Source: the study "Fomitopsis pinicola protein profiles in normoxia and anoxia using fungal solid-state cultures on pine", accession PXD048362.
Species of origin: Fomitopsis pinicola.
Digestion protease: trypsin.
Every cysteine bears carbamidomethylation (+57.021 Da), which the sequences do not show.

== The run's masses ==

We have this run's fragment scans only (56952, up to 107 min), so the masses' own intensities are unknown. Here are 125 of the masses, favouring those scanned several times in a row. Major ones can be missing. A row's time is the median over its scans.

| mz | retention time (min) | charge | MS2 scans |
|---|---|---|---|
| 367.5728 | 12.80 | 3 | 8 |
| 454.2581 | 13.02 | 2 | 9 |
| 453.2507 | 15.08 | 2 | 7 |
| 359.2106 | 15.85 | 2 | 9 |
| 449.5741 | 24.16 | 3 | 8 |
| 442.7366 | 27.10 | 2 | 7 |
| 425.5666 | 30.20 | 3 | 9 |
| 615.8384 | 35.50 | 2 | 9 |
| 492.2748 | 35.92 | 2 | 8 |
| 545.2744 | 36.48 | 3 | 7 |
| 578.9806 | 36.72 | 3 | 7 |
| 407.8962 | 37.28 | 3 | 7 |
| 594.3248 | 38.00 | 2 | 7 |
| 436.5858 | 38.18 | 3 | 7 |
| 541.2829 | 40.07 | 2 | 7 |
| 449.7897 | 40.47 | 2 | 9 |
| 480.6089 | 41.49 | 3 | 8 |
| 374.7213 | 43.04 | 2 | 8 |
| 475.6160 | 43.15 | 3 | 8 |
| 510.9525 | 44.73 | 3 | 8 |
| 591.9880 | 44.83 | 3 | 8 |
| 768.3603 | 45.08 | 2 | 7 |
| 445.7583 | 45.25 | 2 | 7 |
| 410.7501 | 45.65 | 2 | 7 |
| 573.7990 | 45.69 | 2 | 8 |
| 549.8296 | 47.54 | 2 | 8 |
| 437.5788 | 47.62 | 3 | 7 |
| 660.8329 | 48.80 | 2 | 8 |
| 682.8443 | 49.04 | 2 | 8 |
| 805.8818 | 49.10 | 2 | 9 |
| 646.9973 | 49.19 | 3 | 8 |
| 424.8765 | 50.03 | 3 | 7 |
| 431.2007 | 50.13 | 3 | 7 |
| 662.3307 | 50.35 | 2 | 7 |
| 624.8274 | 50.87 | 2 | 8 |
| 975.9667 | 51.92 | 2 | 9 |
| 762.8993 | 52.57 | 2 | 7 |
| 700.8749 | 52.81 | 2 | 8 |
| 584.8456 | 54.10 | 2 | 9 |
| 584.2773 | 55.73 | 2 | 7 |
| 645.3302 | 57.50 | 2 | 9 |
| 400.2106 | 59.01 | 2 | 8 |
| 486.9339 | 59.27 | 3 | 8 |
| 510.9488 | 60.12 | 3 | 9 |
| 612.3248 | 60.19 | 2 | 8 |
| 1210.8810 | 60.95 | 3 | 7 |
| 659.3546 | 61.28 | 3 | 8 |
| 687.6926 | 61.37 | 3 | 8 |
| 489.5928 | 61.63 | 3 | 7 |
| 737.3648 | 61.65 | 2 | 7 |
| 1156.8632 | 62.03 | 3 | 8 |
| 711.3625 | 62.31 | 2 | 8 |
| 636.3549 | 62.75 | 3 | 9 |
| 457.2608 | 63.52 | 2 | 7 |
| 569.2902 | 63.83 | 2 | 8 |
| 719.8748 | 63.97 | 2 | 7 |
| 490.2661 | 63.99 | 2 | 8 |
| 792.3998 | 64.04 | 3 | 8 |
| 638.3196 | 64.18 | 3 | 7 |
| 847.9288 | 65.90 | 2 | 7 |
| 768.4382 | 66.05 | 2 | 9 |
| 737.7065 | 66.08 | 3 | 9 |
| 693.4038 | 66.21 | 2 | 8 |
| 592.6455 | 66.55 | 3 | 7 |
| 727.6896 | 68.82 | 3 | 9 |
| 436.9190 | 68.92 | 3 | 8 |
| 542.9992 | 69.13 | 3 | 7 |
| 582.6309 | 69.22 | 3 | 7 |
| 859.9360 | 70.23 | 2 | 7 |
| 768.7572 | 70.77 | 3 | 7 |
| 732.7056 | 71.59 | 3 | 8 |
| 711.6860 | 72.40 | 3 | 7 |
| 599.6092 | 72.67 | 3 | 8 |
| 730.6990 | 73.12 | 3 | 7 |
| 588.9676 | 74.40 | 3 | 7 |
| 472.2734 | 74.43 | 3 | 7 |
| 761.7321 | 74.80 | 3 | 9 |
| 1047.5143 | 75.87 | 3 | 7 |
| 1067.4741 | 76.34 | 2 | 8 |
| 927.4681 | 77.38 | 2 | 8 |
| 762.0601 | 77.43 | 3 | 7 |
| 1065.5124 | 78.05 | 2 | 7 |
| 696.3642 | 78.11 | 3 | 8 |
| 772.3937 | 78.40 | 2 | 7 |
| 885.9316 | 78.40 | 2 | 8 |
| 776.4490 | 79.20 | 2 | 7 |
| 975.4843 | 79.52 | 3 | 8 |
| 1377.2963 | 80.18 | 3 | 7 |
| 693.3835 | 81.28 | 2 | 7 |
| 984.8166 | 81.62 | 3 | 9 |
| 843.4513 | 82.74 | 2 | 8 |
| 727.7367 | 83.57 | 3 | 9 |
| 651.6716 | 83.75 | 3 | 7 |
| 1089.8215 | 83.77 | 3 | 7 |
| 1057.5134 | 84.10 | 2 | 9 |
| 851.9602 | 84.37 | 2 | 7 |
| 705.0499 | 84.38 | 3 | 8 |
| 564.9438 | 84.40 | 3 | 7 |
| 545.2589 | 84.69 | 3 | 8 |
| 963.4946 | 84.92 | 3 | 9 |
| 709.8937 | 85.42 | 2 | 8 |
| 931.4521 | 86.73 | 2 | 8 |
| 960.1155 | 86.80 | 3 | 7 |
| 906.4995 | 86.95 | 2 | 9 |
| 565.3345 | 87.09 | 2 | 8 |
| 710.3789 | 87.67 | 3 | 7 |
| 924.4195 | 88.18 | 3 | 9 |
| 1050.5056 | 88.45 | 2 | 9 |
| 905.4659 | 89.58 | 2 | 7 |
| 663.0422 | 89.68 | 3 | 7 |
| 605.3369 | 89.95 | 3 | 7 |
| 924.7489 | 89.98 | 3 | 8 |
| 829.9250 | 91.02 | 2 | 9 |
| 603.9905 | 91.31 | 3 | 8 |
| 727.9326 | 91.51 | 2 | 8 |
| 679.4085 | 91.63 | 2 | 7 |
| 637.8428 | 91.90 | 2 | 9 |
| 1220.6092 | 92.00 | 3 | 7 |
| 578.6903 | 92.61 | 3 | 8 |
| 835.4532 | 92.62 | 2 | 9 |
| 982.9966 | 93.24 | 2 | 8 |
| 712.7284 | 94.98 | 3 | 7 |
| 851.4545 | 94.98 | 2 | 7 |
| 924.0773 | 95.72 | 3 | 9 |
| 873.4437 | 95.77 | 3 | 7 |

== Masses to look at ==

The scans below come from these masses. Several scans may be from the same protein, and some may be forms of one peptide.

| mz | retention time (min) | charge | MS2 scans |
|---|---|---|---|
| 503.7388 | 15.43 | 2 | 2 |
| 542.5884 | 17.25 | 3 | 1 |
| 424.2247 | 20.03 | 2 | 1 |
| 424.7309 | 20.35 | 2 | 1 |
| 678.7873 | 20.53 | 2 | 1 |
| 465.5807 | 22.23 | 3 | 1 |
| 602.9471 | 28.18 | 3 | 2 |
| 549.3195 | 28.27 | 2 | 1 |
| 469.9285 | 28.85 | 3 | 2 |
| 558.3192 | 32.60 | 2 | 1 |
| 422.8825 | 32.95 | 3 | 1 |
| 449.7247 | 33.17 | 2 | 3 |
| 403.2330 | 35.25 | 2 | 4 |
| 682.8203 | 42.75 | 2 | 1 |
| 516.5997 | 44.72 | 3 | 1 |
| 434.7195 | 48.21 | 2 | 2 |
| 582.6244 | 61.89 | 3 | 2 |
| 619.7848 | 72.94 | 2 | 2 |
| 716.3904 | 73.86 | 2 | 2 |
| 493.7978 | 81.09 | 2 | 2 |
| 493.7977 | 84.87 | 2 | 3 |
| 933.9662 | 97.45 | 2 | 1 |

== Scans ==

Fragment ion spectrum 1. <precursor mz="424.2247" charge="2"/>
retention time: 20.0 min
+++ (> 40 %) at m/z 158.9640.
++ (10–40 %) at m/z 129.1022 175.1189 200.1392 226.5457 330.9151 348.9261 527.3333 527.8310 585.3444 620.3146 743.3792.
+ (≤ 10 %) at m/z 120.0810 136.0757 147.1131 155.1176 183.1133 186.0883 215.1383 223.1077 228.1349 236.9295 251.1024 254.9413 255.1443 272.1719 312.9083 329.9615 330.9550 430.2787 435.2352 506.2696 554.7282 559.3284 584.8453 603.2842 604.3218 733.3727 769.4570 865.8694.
Peak assignments: 136.0757 [Y immonium] | 175.1189 [y1] | 200.1392 [a2] | 228.1349 [b2] | 255.1443 [y2-NH3] | 272.1719 [y2] | 435.2352 [y3] | 506.2696 [y4] | 603.2842 [y5-NH3] | 620.3146 [y5]
Best candidate: NLNAYPR
Est. probability: 99%
From: sphingolipid C(9)-methyltransferase (FOMPIDRAFT_1044244, S8F2T0, Fomitopsis schrenkii)

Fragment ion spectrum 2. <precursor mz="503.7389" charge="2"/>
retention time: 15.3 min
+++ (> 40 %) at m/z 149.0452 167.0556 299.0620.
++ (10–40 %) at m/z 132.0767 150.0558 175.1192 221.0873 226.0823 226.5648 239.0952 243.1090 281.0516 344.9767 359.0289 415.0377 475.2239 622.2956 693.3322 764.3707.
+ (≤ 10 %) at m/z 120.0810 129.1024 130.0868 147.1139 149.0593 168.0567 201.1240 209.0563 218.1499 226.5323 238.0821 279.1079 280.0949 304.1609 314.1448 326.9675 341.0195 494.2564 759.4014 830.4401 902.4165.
Peak assignments: 120.0810 [F immonium] | 175.1192 [y1] | 226.0823 [b2-NH3] | 243.1090 [b2] | 304.1609 [y2] | 314.1448 [b3] | 475.2239 [y4] | 622.2956 [y5] | 693.3322 [y6] | 764.3707 [y7]
Best candidate: NQAAFGNER
Est. probability: 99%
From: sphingolipid C(9)-methyltransferase (FOMPIDRAFT_1044244, S8F2T0, Fomitopsis schrenkii)

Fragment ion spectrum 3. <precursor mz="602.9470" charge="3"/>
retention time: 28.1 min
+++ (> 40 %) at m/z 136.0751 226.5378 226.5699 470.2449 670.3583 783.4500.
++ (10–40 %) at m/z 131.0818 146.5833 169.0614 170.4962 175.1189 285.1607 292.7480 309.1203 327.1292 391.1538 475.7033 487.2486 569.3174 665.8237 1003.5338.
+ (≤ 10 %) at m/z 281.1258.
Peak assignments: 136.0751 [Y immonium] | 169.0614 [b2-H2O] | 175.1189 [y1] | 285.1607 [y5++] | 327.1292 [b4-H2O] | 470.2449 [y4] | 569.3174 [y5] | 665.8237 [y12-NH3++] | 670.3583 [y6] | 783.4500 [y7] | 1003.5338 [y9]
Best candidate: EGGTDETNGYITVGHTR
Est. probability: 90%
From: beta-glucosidase (FOMPIDRAFT_48442, S8E1Z4, Fomitopsis schrenkii)

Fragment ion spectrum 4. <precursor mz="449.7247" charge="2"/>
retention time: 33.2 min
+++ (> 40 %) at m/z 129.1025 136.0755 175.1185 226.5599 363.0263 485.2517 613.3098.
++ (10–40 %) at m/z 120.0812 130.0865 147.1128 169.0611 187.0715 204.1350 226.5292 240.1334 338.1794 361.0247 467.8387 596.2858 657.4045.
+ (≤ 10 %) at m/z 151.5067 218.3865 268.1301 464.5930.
Peak assignments: 120.0812 [F immonium] | 136.0755 [Y immonium] | 169.0611 [b2-H2O] | 175.1185 [y1] | 187.0715 [b2] | 268.1301 [b3-H2O] | 338.1794 [y2] | 485.2517 [y3] | 596.2858 [y4-NH3] | 613.3098 [y4]
Best candidate: EGVQFYR
Est. probability: 99%
From: beta-glucosidase (FOMPIDRAFT_48442, S8E1Z4, Fomitopsis schrenkii)

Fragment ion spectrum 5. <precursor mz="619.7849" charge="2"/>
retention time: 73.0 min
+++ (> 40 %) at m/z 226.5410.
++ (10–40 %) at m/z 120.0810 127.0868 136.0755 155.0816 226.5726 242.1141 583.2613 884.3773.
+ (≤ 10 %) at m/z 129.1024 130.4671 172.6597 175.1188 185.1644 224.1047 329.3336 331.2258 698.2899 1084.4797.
Peak assignments: 120.0810 [F immonium] | 127.0868 [a2] | 155.0816 [b2] | 175.1188 [y1] | 224.1047 [b3-H2O] | 242.1141 [b3] | 583.2613 [y4] | 698.2899 [y5] | 884.3773 [y6] | 1084.4797 [y8]
Best candidate: GPSIWDTFCR
Est. probability: 99%
From: beta-glucosidase (FOMPIDRAFT_48442, S8E1Z4, Fomitopsis schrenkii)

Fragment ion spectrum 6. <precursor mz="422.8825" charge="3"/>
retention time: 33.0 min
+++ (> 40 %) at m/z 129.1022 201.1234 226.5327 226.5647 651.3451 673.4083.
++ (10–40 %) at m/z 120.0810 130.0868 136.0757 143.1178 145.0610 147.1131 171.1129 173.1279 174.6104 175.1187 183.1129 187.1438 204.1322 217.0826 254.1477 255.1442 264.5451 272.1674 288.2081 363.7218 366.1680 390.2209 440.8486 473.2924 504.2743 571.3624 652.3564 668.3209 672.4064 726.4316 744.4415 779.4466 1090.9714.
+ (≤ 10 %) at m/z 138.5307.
Peak assignments: 120.0810 [F immonium] | 145.0610 [b2] | 175.1187 [y1] | 288.2081 [y2] | 390.2209 [y6++] | 504.2743 [y4] | 651.3451 [y5] | 779.4466 [y6]
Best candidate: GSDEVKFDTLR
Est. probability: 99%
From: Coatomer subunit beta (DAEQUDRAFT_722544, A0A165T4B7, Daedalea quercina)

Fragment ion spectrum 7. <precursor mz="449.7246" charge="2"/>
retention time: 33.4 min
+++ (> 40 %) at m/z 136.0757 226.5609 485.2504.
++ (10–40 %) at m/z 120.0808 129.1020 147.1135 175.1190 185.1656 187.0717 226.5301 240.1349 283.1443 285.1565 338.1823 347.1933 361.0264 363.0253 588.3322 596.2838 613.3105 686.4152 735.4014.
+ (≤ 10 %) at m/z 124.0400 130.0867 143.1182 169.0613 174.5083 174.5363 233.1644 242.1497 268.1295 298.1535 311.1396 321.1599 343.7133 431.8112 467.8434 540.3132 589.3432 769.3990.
The same precursor as scan 4 and at about the same time. Recurring here: scan 4's b2, y1, y2, y3 and y4.
Peak assignments: 120.0808 [F immonium] | 136.0757 [Y immonium] | 169.0613 [b2-H2O] | 175.1190 [y1] | 187.0717 [b2] | 268.1295 [b3-H2O] | 283.1443 [int FY-CO] | 285.1565 [int GVQ] | 311.1396 [int FY] | 321.1599 [y2-NH3] | 338.1823 [y2] | 485.2504 [y3] | 596.2838 [y4-NH3] | 613.3105 [y4] | 769.3990 [y6]
Best candidate: EGVQFYR
Est. probability: 99%
From: beta-glucosidase (FOMPIDRAFT_48442, S8E1Z4, Fomitopsis schrenkii)

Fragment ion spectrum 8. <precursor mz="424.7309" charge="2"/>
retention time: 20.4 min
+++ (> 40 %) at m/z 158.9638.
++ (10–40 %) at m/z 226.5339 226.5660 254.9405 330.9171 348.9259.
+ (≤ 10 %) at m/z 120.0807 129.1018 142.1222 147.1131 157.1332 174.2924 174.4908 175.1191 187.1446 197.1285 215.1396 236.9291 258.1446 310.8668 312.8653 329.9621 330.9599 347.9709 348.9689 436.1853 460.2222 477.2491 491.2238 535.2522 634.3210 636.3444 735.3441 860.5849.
Peak assignments: 129.1018 [y1-H2O] | 147.1131 [y1] | 187.1446 [a2] | 197.1285 [b2-H2O] | 215.1396 [b2] | 258.1446 [y2-H2O] | 436.1853 [y3] | 535.2522 [y4] | 634.3210 [y5]
Best candidate: LTVVCEK
Est. probability: 90%
From: sphingolipid C(9)-methyltransferase (FOMPIDRAFT_1044244, S8F2T0, Fomitopsis schrenkii)

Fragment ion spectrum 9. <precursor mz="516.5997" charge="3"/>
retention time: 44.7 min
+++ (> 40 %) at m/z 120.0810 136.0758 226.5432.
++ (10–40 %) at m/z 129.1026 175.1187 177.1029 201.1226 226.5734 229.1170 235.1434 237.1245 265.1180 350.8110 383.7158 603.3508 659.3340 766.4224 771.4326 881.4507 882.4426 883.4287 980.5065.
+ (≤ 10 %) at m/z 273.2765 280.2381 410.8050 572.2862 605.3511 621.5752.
Peak assignments: 120.0810 [F immonium] | 136.0758 [Y immonium] | 175.1187 [y1] | 177.1029 [a2] | 201.1226 [int VT] | 237.1245 [int TY-CO] | 265.1180 [int TY] | 383.7158 [y6++] | 572.2862 [y9++] | 603.3508 [y5] | 766.4224 [y6] | 881.4507 [y7] | 980.5065 [y8]
Best candidate: FGVTYVDYATQKR
Est. probability: 99%
From: beta-glucosidase (FOMPIDRAFT_48442, S8E1Z4, Fomitopsis schrenkii)

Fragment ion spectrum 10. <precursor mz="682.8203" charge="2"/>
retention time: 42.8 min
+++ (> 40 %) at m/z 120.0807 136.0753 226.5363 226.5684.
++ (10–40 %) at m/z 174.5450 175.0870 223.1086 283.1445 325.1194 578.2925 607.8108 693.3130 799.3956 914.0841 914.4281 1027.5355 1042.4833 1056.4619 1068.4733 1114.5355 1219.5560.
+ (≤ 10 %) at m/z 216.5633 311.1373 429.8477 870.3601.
Peak assignments: 120.0807 [F immonium] | 136.0753 [Y immonium] | 223.1086 [a2] | 799.3956 [y7] | 914.4281 [y8] | 1114.5355 [y10]
Best candidate: YSSLDTTFSSTR
Est. probability: 90%
From: Vesicular-fusion protein SEC17 (FOMPIDRAFT_1157707, S8FRI8, Fomitopsis schrenkii)

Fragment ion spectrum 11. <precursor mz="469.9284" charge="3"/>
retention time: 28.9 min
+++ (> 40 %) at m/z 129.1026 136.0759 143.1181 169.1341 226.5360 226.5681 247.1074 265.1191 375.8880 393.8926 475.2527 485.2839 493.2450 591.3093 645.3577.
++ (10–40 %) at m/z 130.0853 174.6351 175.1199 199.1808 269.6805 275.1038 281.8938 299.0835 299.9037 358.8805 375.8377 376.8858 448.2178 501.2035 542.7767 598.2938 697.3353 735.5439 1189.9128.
Peak assignments: 175.1199 [y1] | 199.1808 [a2] | 485.2839 [y4] | 493.2450 [y9++] | 542.7767 [y10++] | 591.3093 [y11++] | 697.3353 [y6-H2O]
Best candidate: LIPVGGRDDPVNR
Est. probability: 90%
From: beta-glucosidase (FOMPIDRAFT_48442, S8E1Z4, Fomitopsis schrenkii)

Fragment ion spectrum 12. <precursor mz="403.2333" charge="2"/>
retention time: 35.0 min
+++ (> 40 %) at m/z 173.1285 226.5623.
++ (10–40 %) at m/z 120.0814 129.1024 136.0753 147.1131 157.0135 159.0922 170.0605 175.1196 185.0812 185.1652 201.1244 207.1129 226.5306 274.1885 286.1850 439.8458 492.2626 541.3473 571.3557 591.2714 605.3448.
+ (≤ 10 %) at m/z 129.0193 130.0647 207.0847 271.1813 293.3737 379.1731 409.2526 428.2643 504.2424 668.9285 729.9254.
Peak assignments: no ion series assigned
Best candidate: no peptide assigned

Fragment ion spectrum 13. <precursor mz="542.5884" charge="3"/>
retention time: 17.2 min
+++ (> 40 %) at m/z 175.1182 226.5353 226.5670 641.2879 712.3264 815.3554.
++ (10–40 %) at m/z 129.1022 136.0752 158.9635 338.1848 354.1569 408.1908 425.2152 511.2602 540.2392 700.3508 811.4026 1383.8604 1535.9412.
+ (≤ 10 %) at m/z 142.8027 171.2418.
Peak assignments: 136.0752 [Y immonium] | 175.1182 [y1] | 338.1848 [y2] | 408.1908 [b8++] | 425.2152 [y3] | 511.2602 [b5-H2O] | 540.2392 [y4] | 641.2879 [y5] | 700.3508 [b7] | 712.3264 [y6] | 811.4026 [y7] | 815.3554 [b8]
Best candidate: IRDGSNGDVATDSYR
Est. probability: 99%
From: beta-glucosidase (FOMPIDRAFT_48442, S8E1Z4, Fomitopsis schrenkii)

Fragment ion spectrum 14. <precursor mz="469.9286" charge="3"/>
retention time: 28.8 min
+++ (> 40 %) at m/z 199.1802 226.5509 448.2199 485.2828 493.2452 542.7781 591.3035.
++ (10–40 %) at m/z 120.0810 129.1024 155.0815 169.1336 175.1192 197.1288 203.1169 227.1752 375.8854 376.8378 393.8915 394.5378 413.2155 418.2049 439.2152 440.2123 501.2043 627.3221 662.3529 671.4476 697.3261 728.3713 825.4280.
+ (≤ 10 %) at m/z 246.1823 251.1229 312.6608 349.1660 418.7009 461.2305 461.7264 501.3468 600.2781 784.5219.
The same precursor as scan 11 and at about the same time. The peaks in common include that scan's y1, y4, y9++, y10++ and y11++.
Peak assignments: 175.1192 [y1] | 199.1802 [a2] | 227.1752 [b2] | 349.1660 [y6-H2O++] | 394.5378 [y11+++] | 485.2828 [y4] | 493.2452 [y9++] | 542.7781 [y10++] | 591.3035 [y11++] | 697.3261 [y6-H2O]
Best candidate: LIPVGGRDDPVNR
Est. probability: 90%
From: beta-glucosidase (FOMPIDRAFT_48442, S8E1Z4, Fomitopsis schrenkii)

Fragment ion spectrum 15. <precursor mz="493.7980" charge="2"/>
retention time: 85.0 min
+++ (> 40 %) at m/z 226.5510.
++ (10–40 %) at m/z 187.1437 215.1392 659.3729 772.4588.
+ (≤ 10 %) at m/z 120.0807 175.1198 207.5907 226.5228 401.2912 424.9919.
Peak assignments: 175.1198 [y1] | 187.1437 [a2] | 215.1392 [b2] | 401.2912 [y3] | 659.3729 [y5] | 772.4588 [y6]
Best candidate: TLIEELLR
Est. probability: 90%
From: beta-glucosidase (FOMPIDRAFT_48442, S8E1Z4, Fomitopsis schrenkii)

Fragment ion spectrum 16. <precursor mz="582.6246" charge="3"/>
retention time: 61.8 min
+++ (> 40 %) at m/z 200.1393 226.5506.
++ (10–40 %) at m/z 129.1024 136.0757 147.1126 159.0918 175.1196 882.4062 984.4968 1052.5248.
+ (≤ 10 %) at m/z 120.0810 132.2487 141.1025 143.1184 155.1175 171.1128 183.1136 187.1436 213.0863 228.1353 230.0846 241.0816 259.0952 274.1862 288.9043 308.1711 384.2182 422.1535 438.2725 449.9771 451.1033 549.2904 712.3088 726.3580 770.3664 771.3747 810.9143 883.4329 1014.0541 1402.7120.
Peak assignments: 129.1024 [y1-H2O] | 136.0757 [Y immonium] | 147.1126 [y1] | 200.1393 [a2] | 228.1353 [b2] | 422.1535 [int EEY] | 549.2904 [y9++] | 770.3664 [y6] | 984.4968 [y8]
Best candidate: NIEEYITIHDEELK
Est. probability: 90%
From: sphingolipid C(9)-methyltransferase (FOMPIDRAFT_1044244, S8F2T0, Fomitopsis schrenkii)

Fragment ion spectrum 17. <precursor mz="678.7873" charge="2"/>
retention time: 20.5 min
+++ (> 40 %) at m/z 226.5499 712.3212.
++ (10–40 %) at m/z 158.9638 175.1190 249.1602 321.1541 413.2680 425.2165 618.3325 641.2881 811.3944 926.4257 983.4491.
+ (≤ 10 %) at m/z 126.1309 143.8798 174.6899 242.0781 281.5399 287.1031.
Compared with scan 13, the neutral mass is about 269.18 Da lighter. Recurring here: scan 13's y1, y3, y5, y6 and y7.
Peak assignments: 175.1190 [y1] | 242.0781 [b3-H2O] | 321.1541 [y2-NH3] | 425.2165 [y3] | 641.2881 [y5] | 712.3212 [y6] | 811.3944 [y7] | 926.4257 [y8] | 983.4491 [y9]
Best candidate: DGSNGDVATDSYR
Est. probability: 99%
From: beta-glucosidase (FOMPIDRAFT_48442, S8E1Z4, Fomitopsis schrenkii)

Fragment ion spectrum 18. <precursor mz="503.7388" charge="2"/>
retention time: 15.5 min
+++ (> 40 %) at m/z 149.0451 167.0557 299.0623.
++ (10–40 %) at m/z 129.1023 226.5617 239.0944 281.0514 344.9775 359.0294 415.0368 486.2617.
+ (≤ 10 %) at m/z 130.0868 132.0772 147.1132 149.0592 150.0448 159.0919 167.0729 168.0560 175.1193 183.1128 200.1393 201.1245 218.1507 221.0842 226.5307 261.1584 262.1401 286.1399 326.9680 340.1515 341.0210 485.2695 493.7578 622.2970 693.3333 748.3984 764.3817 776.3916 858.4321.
Same precursor as scan 2 and at about the same time. The peaks in common include scan 2's y1, y5, y6 and y7.
Peak assignments: 175.1193 [y1] | 622.2970 [y5] | 693.3333 [y6] | 764.3817 [y7]
Best candidate: NQAAFGNER
Est. probability: 90%
From: sphingolipid C(9)-methyltransferase (FOMPIDRAFT_1044244, S8F2T0, Fomitopsis schrenkii)

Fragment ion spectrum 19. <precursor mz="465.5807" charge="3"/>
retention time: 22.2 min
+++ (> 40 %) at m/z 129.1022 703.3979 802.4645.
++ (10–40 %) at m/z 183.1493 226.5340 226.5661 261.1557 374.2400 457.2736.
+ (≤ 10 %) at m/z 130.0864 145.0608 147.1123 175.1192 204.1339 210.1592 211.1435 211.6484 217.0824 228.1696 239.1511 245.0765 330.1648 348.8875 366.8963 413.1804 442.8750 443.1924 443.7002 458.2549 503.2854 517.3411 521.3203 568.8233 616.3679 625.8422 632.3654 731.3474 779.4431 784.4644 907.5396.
Against scan 6, this peptide measures about 128.09 Da heavier. Recurring here: that scan's b2. Moved by the same mass: scan 6's y4 to 632.3654 (y5 here), y5 to 779.4431 (y6 here), y6 to 907.5396 (y7 here).
Peak assignments: 129.1022 [y1-H2O] | 130.0864 [y1-NH3] | 145.0608 [b2] | 147.1123 [y1] | 517.3411 [y4] | 625.8422 [y10++] | 632.3654 [y5] | 779.4431 [y6] | 907.5396 [y7]
Best candidate: GSDEVKFDTLRK
Est. probability: 90%
From: Coatomer subunit beta (DAEQUDRAFT_722544, A0A165T4B7, Daedalea quercina)
Likely interfering peptide: KVSLELGGK [z=2] - 204.1339 [y2] | 228.1696 [b2] | 261.1557 [y3] | 374.2400 [y4] | 503.2854 [y5] | 616.3679 [y6] | 703.3979 [y7] | 802.4645 [y8]

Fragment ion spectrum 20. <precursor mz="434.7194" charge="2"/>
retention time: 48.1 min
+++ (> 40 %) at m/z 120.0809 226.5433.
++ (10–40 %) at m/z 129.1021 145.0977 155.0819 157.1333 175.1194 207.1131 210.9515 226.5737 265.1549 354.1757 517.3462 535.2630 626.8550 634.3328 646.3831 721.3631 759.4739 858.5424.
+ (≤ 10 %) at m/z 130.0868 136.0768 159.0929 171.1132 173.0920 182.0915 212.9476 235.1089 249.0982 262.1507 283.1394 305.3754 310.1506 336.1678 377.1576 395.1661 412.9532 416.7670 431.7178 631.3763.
Peak assignments: 120.0809 [F immonium] | 159.0929 [W immonium] | 175.1194 [y1] | 207.1131 [a2] | 235.1089 [b2] | 262.1507 [y2] | 535.2630 [y4] | 634.3328 [y5] | 721.3631 [y6]
Best candidate: FSVSWSR
Est. probability: 98%
From: beta-glucosidase (FOMPIDRAFT_48442, S8E1Z4, Fomitopsis schrenkii)

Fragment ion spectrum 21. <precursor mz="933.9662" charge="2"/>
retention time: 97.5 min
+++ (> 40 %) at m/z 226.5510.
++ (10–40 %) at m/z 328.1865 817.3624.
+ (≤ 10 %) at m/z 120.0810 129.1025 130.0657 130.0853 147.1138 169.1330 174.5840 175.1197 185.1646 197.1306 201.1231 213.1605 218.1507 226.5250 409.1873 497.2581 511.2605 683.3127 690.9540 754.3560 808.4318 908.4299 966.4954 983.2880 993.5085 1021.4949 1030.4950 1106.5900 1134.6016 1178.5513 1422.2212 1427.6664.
Peak assignments: 120.0810 [F immonium] | 129.1025 [y1-H2O] | 130.0853 [y1-NH3] | 147.1138 [y1] | 185.1646 [a2] | 201.1231 [y2-NH3] | 213.1605 [b2] | 218.1507 [y2] | 328.1865 [b3] | 808.4318 [y7] | 966.4954 [y9]
Best candidate: VLDIGCGWGTLCAFVAK
Est. probability: 90%
From: sphingolipid C(9)-methyltransferase (FOMPIDRAFT_1044244, S8F2T0, Fomitopsis schrenkii)

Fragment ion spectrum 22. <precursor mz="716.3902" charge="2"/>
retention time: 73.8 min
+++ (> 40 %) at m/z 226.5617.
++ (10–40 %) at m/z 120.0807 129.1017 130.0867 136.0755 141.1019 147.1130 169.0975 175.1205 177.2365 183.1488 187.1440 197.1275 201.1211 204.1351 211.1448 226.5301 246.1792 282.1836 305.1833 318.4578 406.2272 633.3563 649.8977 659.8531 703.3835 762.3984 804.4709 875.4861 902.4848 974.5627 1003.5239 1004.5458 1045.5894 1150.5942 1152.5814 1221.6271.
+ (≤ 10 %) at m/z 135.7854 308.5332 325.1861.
Peak assignments: 120.0807 [F immonium] | 129.1017 [y1-H2O] | 130.0867 [y1-NH3] | 147.1130 [y1] | 183.1488 [a2] | 211.1448 [b2] | 246.1792 [y2] | 282.1836 [b3] | 659.8531 [y12++] | 902.4848 [y8] | 1003.5239 [y9] | 1150.5942 [y10] | 1221.6271 [y11]
Best candidate: LPAFTEDELAVVK
Est. probability: 99%
From: beta-glucosidase (FOMPIDRAFT_48442, S8E1Z4, Fomitopsis schrenkii)

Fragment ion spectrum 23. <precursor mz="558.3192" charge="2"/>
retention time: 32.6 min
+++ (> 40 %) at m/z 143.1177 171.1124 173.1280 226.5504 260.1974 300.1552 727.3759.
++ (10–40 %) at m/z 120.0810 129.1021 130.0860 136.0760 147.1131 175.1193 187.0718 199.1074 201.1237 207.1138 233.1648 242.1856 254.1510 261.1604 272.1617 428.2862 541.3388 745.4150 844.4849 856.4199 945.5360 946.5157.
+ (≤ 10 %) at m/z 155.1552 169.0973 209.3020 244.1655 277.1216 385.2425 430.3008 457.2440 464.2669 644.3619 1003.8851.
Peak assignments: 129.1021 [y1-H2O] | 130.0860 [y1-NH3] | 143.1177 [a2] | 147.1131 [y1] | 171.1124 [b2] | 242.1856 [y2-H2O] | 244.1655 [a3] | 254.1510 [b3-H2O] | 260.1974 [y2] | 272.1617 [b3] | 428.2862 [y4] | 464.2669 [y9-H2O++] | 644.3619 [y6] | 745.4150 [y7] | 844.4849 [y8] | 945.5360 [y9]
Best candidate: AVTVTDTPAIK
Est. probability: 99%
From: sphingolipid C(9)-methyltransferase (FOMPIDRAFT_1044244, S8F2T0, Fomitopsis schrenkii)

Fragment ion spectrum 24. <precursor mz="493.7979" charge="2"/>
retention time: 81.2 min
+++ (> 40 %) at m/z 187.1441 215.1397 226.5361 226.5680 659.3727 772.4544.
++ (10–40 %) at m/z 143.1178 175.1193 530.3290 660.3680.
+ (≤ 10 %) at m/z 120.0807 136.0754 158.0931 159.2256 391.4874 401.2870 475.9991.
The same precursor as scan 15, but 4 min earlier. Recurring here: scan 15's b2, y1, y3, y5 and y6.
Peak assignments: 158.0931 [y1-NH3] | 175.1193 [y1] | 187.1441 [a2] | 215.1397 [b2] | 401.2870 [y3] | 530.3290 [y4] | 659.3727 [y5] | 772.4544 [y6]
Best candidate: TLIEELLR
Est. probability: 95%
From: beta-glucosidase (FOMPIDRAFT_48442, S8E1Z4, Fomitopsis schrenkii)

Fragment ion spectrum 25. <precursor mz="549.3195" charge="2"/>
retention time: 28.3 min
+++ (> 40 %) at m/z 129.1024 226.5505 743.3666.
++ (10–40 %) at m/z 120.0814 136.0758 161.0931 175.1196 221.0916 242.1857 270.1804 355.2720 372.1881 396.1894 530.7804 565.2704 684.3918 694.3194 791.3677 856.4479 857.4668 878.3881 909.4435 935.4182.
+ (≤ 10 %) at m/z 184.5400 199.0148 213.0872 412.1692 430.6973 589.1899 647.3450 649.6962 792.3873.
Peak assignments: 175.1196 [y1] | 242.1857 [b2] | 355.2720 [b3] | 372.1881 [y6++] | 743.3666 [y6] | 856.4479 [y7]
Best candidate: LKLPEDVQR
Est. probability: 90%
From: AB hydrolase-1 domain-containing protein (FOMPIDRAFT_1030660, S8E9N6, Fomitopsis schrenkii)
Likely interfering peptide: YGSPEDFQR [z=2] - 221.0916 [b2] | 565.2704 [y4] | 694.3194 [y5] | 791.3677 [y6] | 935.4182 [y8]

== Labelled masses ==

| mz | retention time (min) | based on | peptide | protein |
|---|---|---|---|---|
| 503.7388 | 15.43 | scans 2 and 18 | NQAAFGNER | sphingolipid C(9)-methyltransferase (S8F2T0) |
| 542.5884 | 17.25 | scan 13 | IRDGSNGDVATDSYR | beta-glucosidase (S8E1Z4) |
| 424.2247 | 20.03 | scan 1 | NLNAYPR | sphingolipid C(9)-methyltransferase (S8F2T0) |
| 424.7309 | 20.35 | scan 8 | LTVVCEK | sphingolipid C(9)-methyltransferase (S8F2T0) |
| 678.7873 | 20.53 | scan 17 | DGSNGDVATDSYR | beta-glucosidase (S8E1Z4) |
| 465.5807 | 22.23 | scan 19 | GSDEVKFDTLRK | Coatomer subunit beta (A0A165T4B7) |
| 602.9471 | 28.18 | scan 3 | EGGTDETNGYITVGHTR | beta-glucosidase (S8E1Z4) |
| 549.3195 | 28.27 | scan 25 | LKLPEDVQR | AB hydrolase-1 domain-containing protein (S8E9N6) |
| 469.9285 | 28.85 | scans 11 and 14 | LIPVGGRDDPVNR | beta-glucosidase (S8E1Z4) |
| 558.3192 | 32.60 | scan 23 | AVTVTDTPAIK | sphingolipid C(9)-methyltransferase (S8F2T0) |
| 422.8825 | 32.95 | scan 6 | GSDEVKFDTLR | Coatomer subunit beta (A0A165T4B7) |
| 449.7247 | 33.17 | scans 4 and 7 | EGVQFYR | beta-glucosidase (S8E1Z4) |
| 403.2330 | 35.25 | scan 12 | no label | - |
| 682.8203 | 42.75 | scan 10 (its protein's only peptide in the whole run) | YSSLDTTFSSTR | Vesicular-fusion protein SEC17 (S8FRI8) (rests on one peptide) |
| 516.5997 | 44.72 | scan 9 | FGVTYVDYATQKR | beta-glucosidase (S8E1Z4) |
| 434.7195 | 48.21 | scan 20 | FSVSWSR | beta-glucosidase (S8E1Z4) |
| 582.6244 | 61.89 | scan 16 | NIEEYITIHDEELK | sphingolipid C(9)-methyltransferase (S8F2T0) |
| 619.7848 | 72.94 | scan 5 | GPSIWDTFCR | beta-glucosidase (S8E1Z4) |
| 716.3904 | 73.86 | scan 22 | LPAFTEDELAVVK | beta-glucosidase (S8E1Z4) |
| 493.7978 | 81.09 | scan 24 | TLIEELLR | beta-glucosidase (S8E1Z4) |
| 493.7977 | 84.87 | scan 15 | TLIEELLR | beta-glucosidase (S8E1Z4) |
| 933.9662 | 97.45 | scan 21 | VLDIGCGWGTLCAFVAK | sphingolipid C(9)-methyltransferase (S8F2T0) |

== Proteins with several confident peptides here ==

- Scans 1, 2, 8, 16, 18, 21 and 23: 6 peptides of sphingolipid C(9)-methyltransferase (FOMPIDRAFT_1044244, S8F2T0, Fomitopsis schrenkii). These scans cover residues 7-17, 98-111, 226-232, 241-257, 272-280 and 458-464 of its 486 residues.
- Scans 3, 4, 5, 7, 9, 11, 13, 14, 15, 17, 20, 22 and 24: 10 peptides of beta-glucosidase (FOMPIDRAFT_48442, S8E1Z4, Fomitopsis schrenkii). These scans cover residues 29-38, 43-57, 76-110, 278-290, 308-324 and 431-443 of its 462 residues.
- Scans 6 and 19: 2 peptides of Coatomer subunit beta (DAEQUDRAFT_722544, A0A165T4B7, Daedalea quercina). These scans cover residues 32-43 of its 957 residues.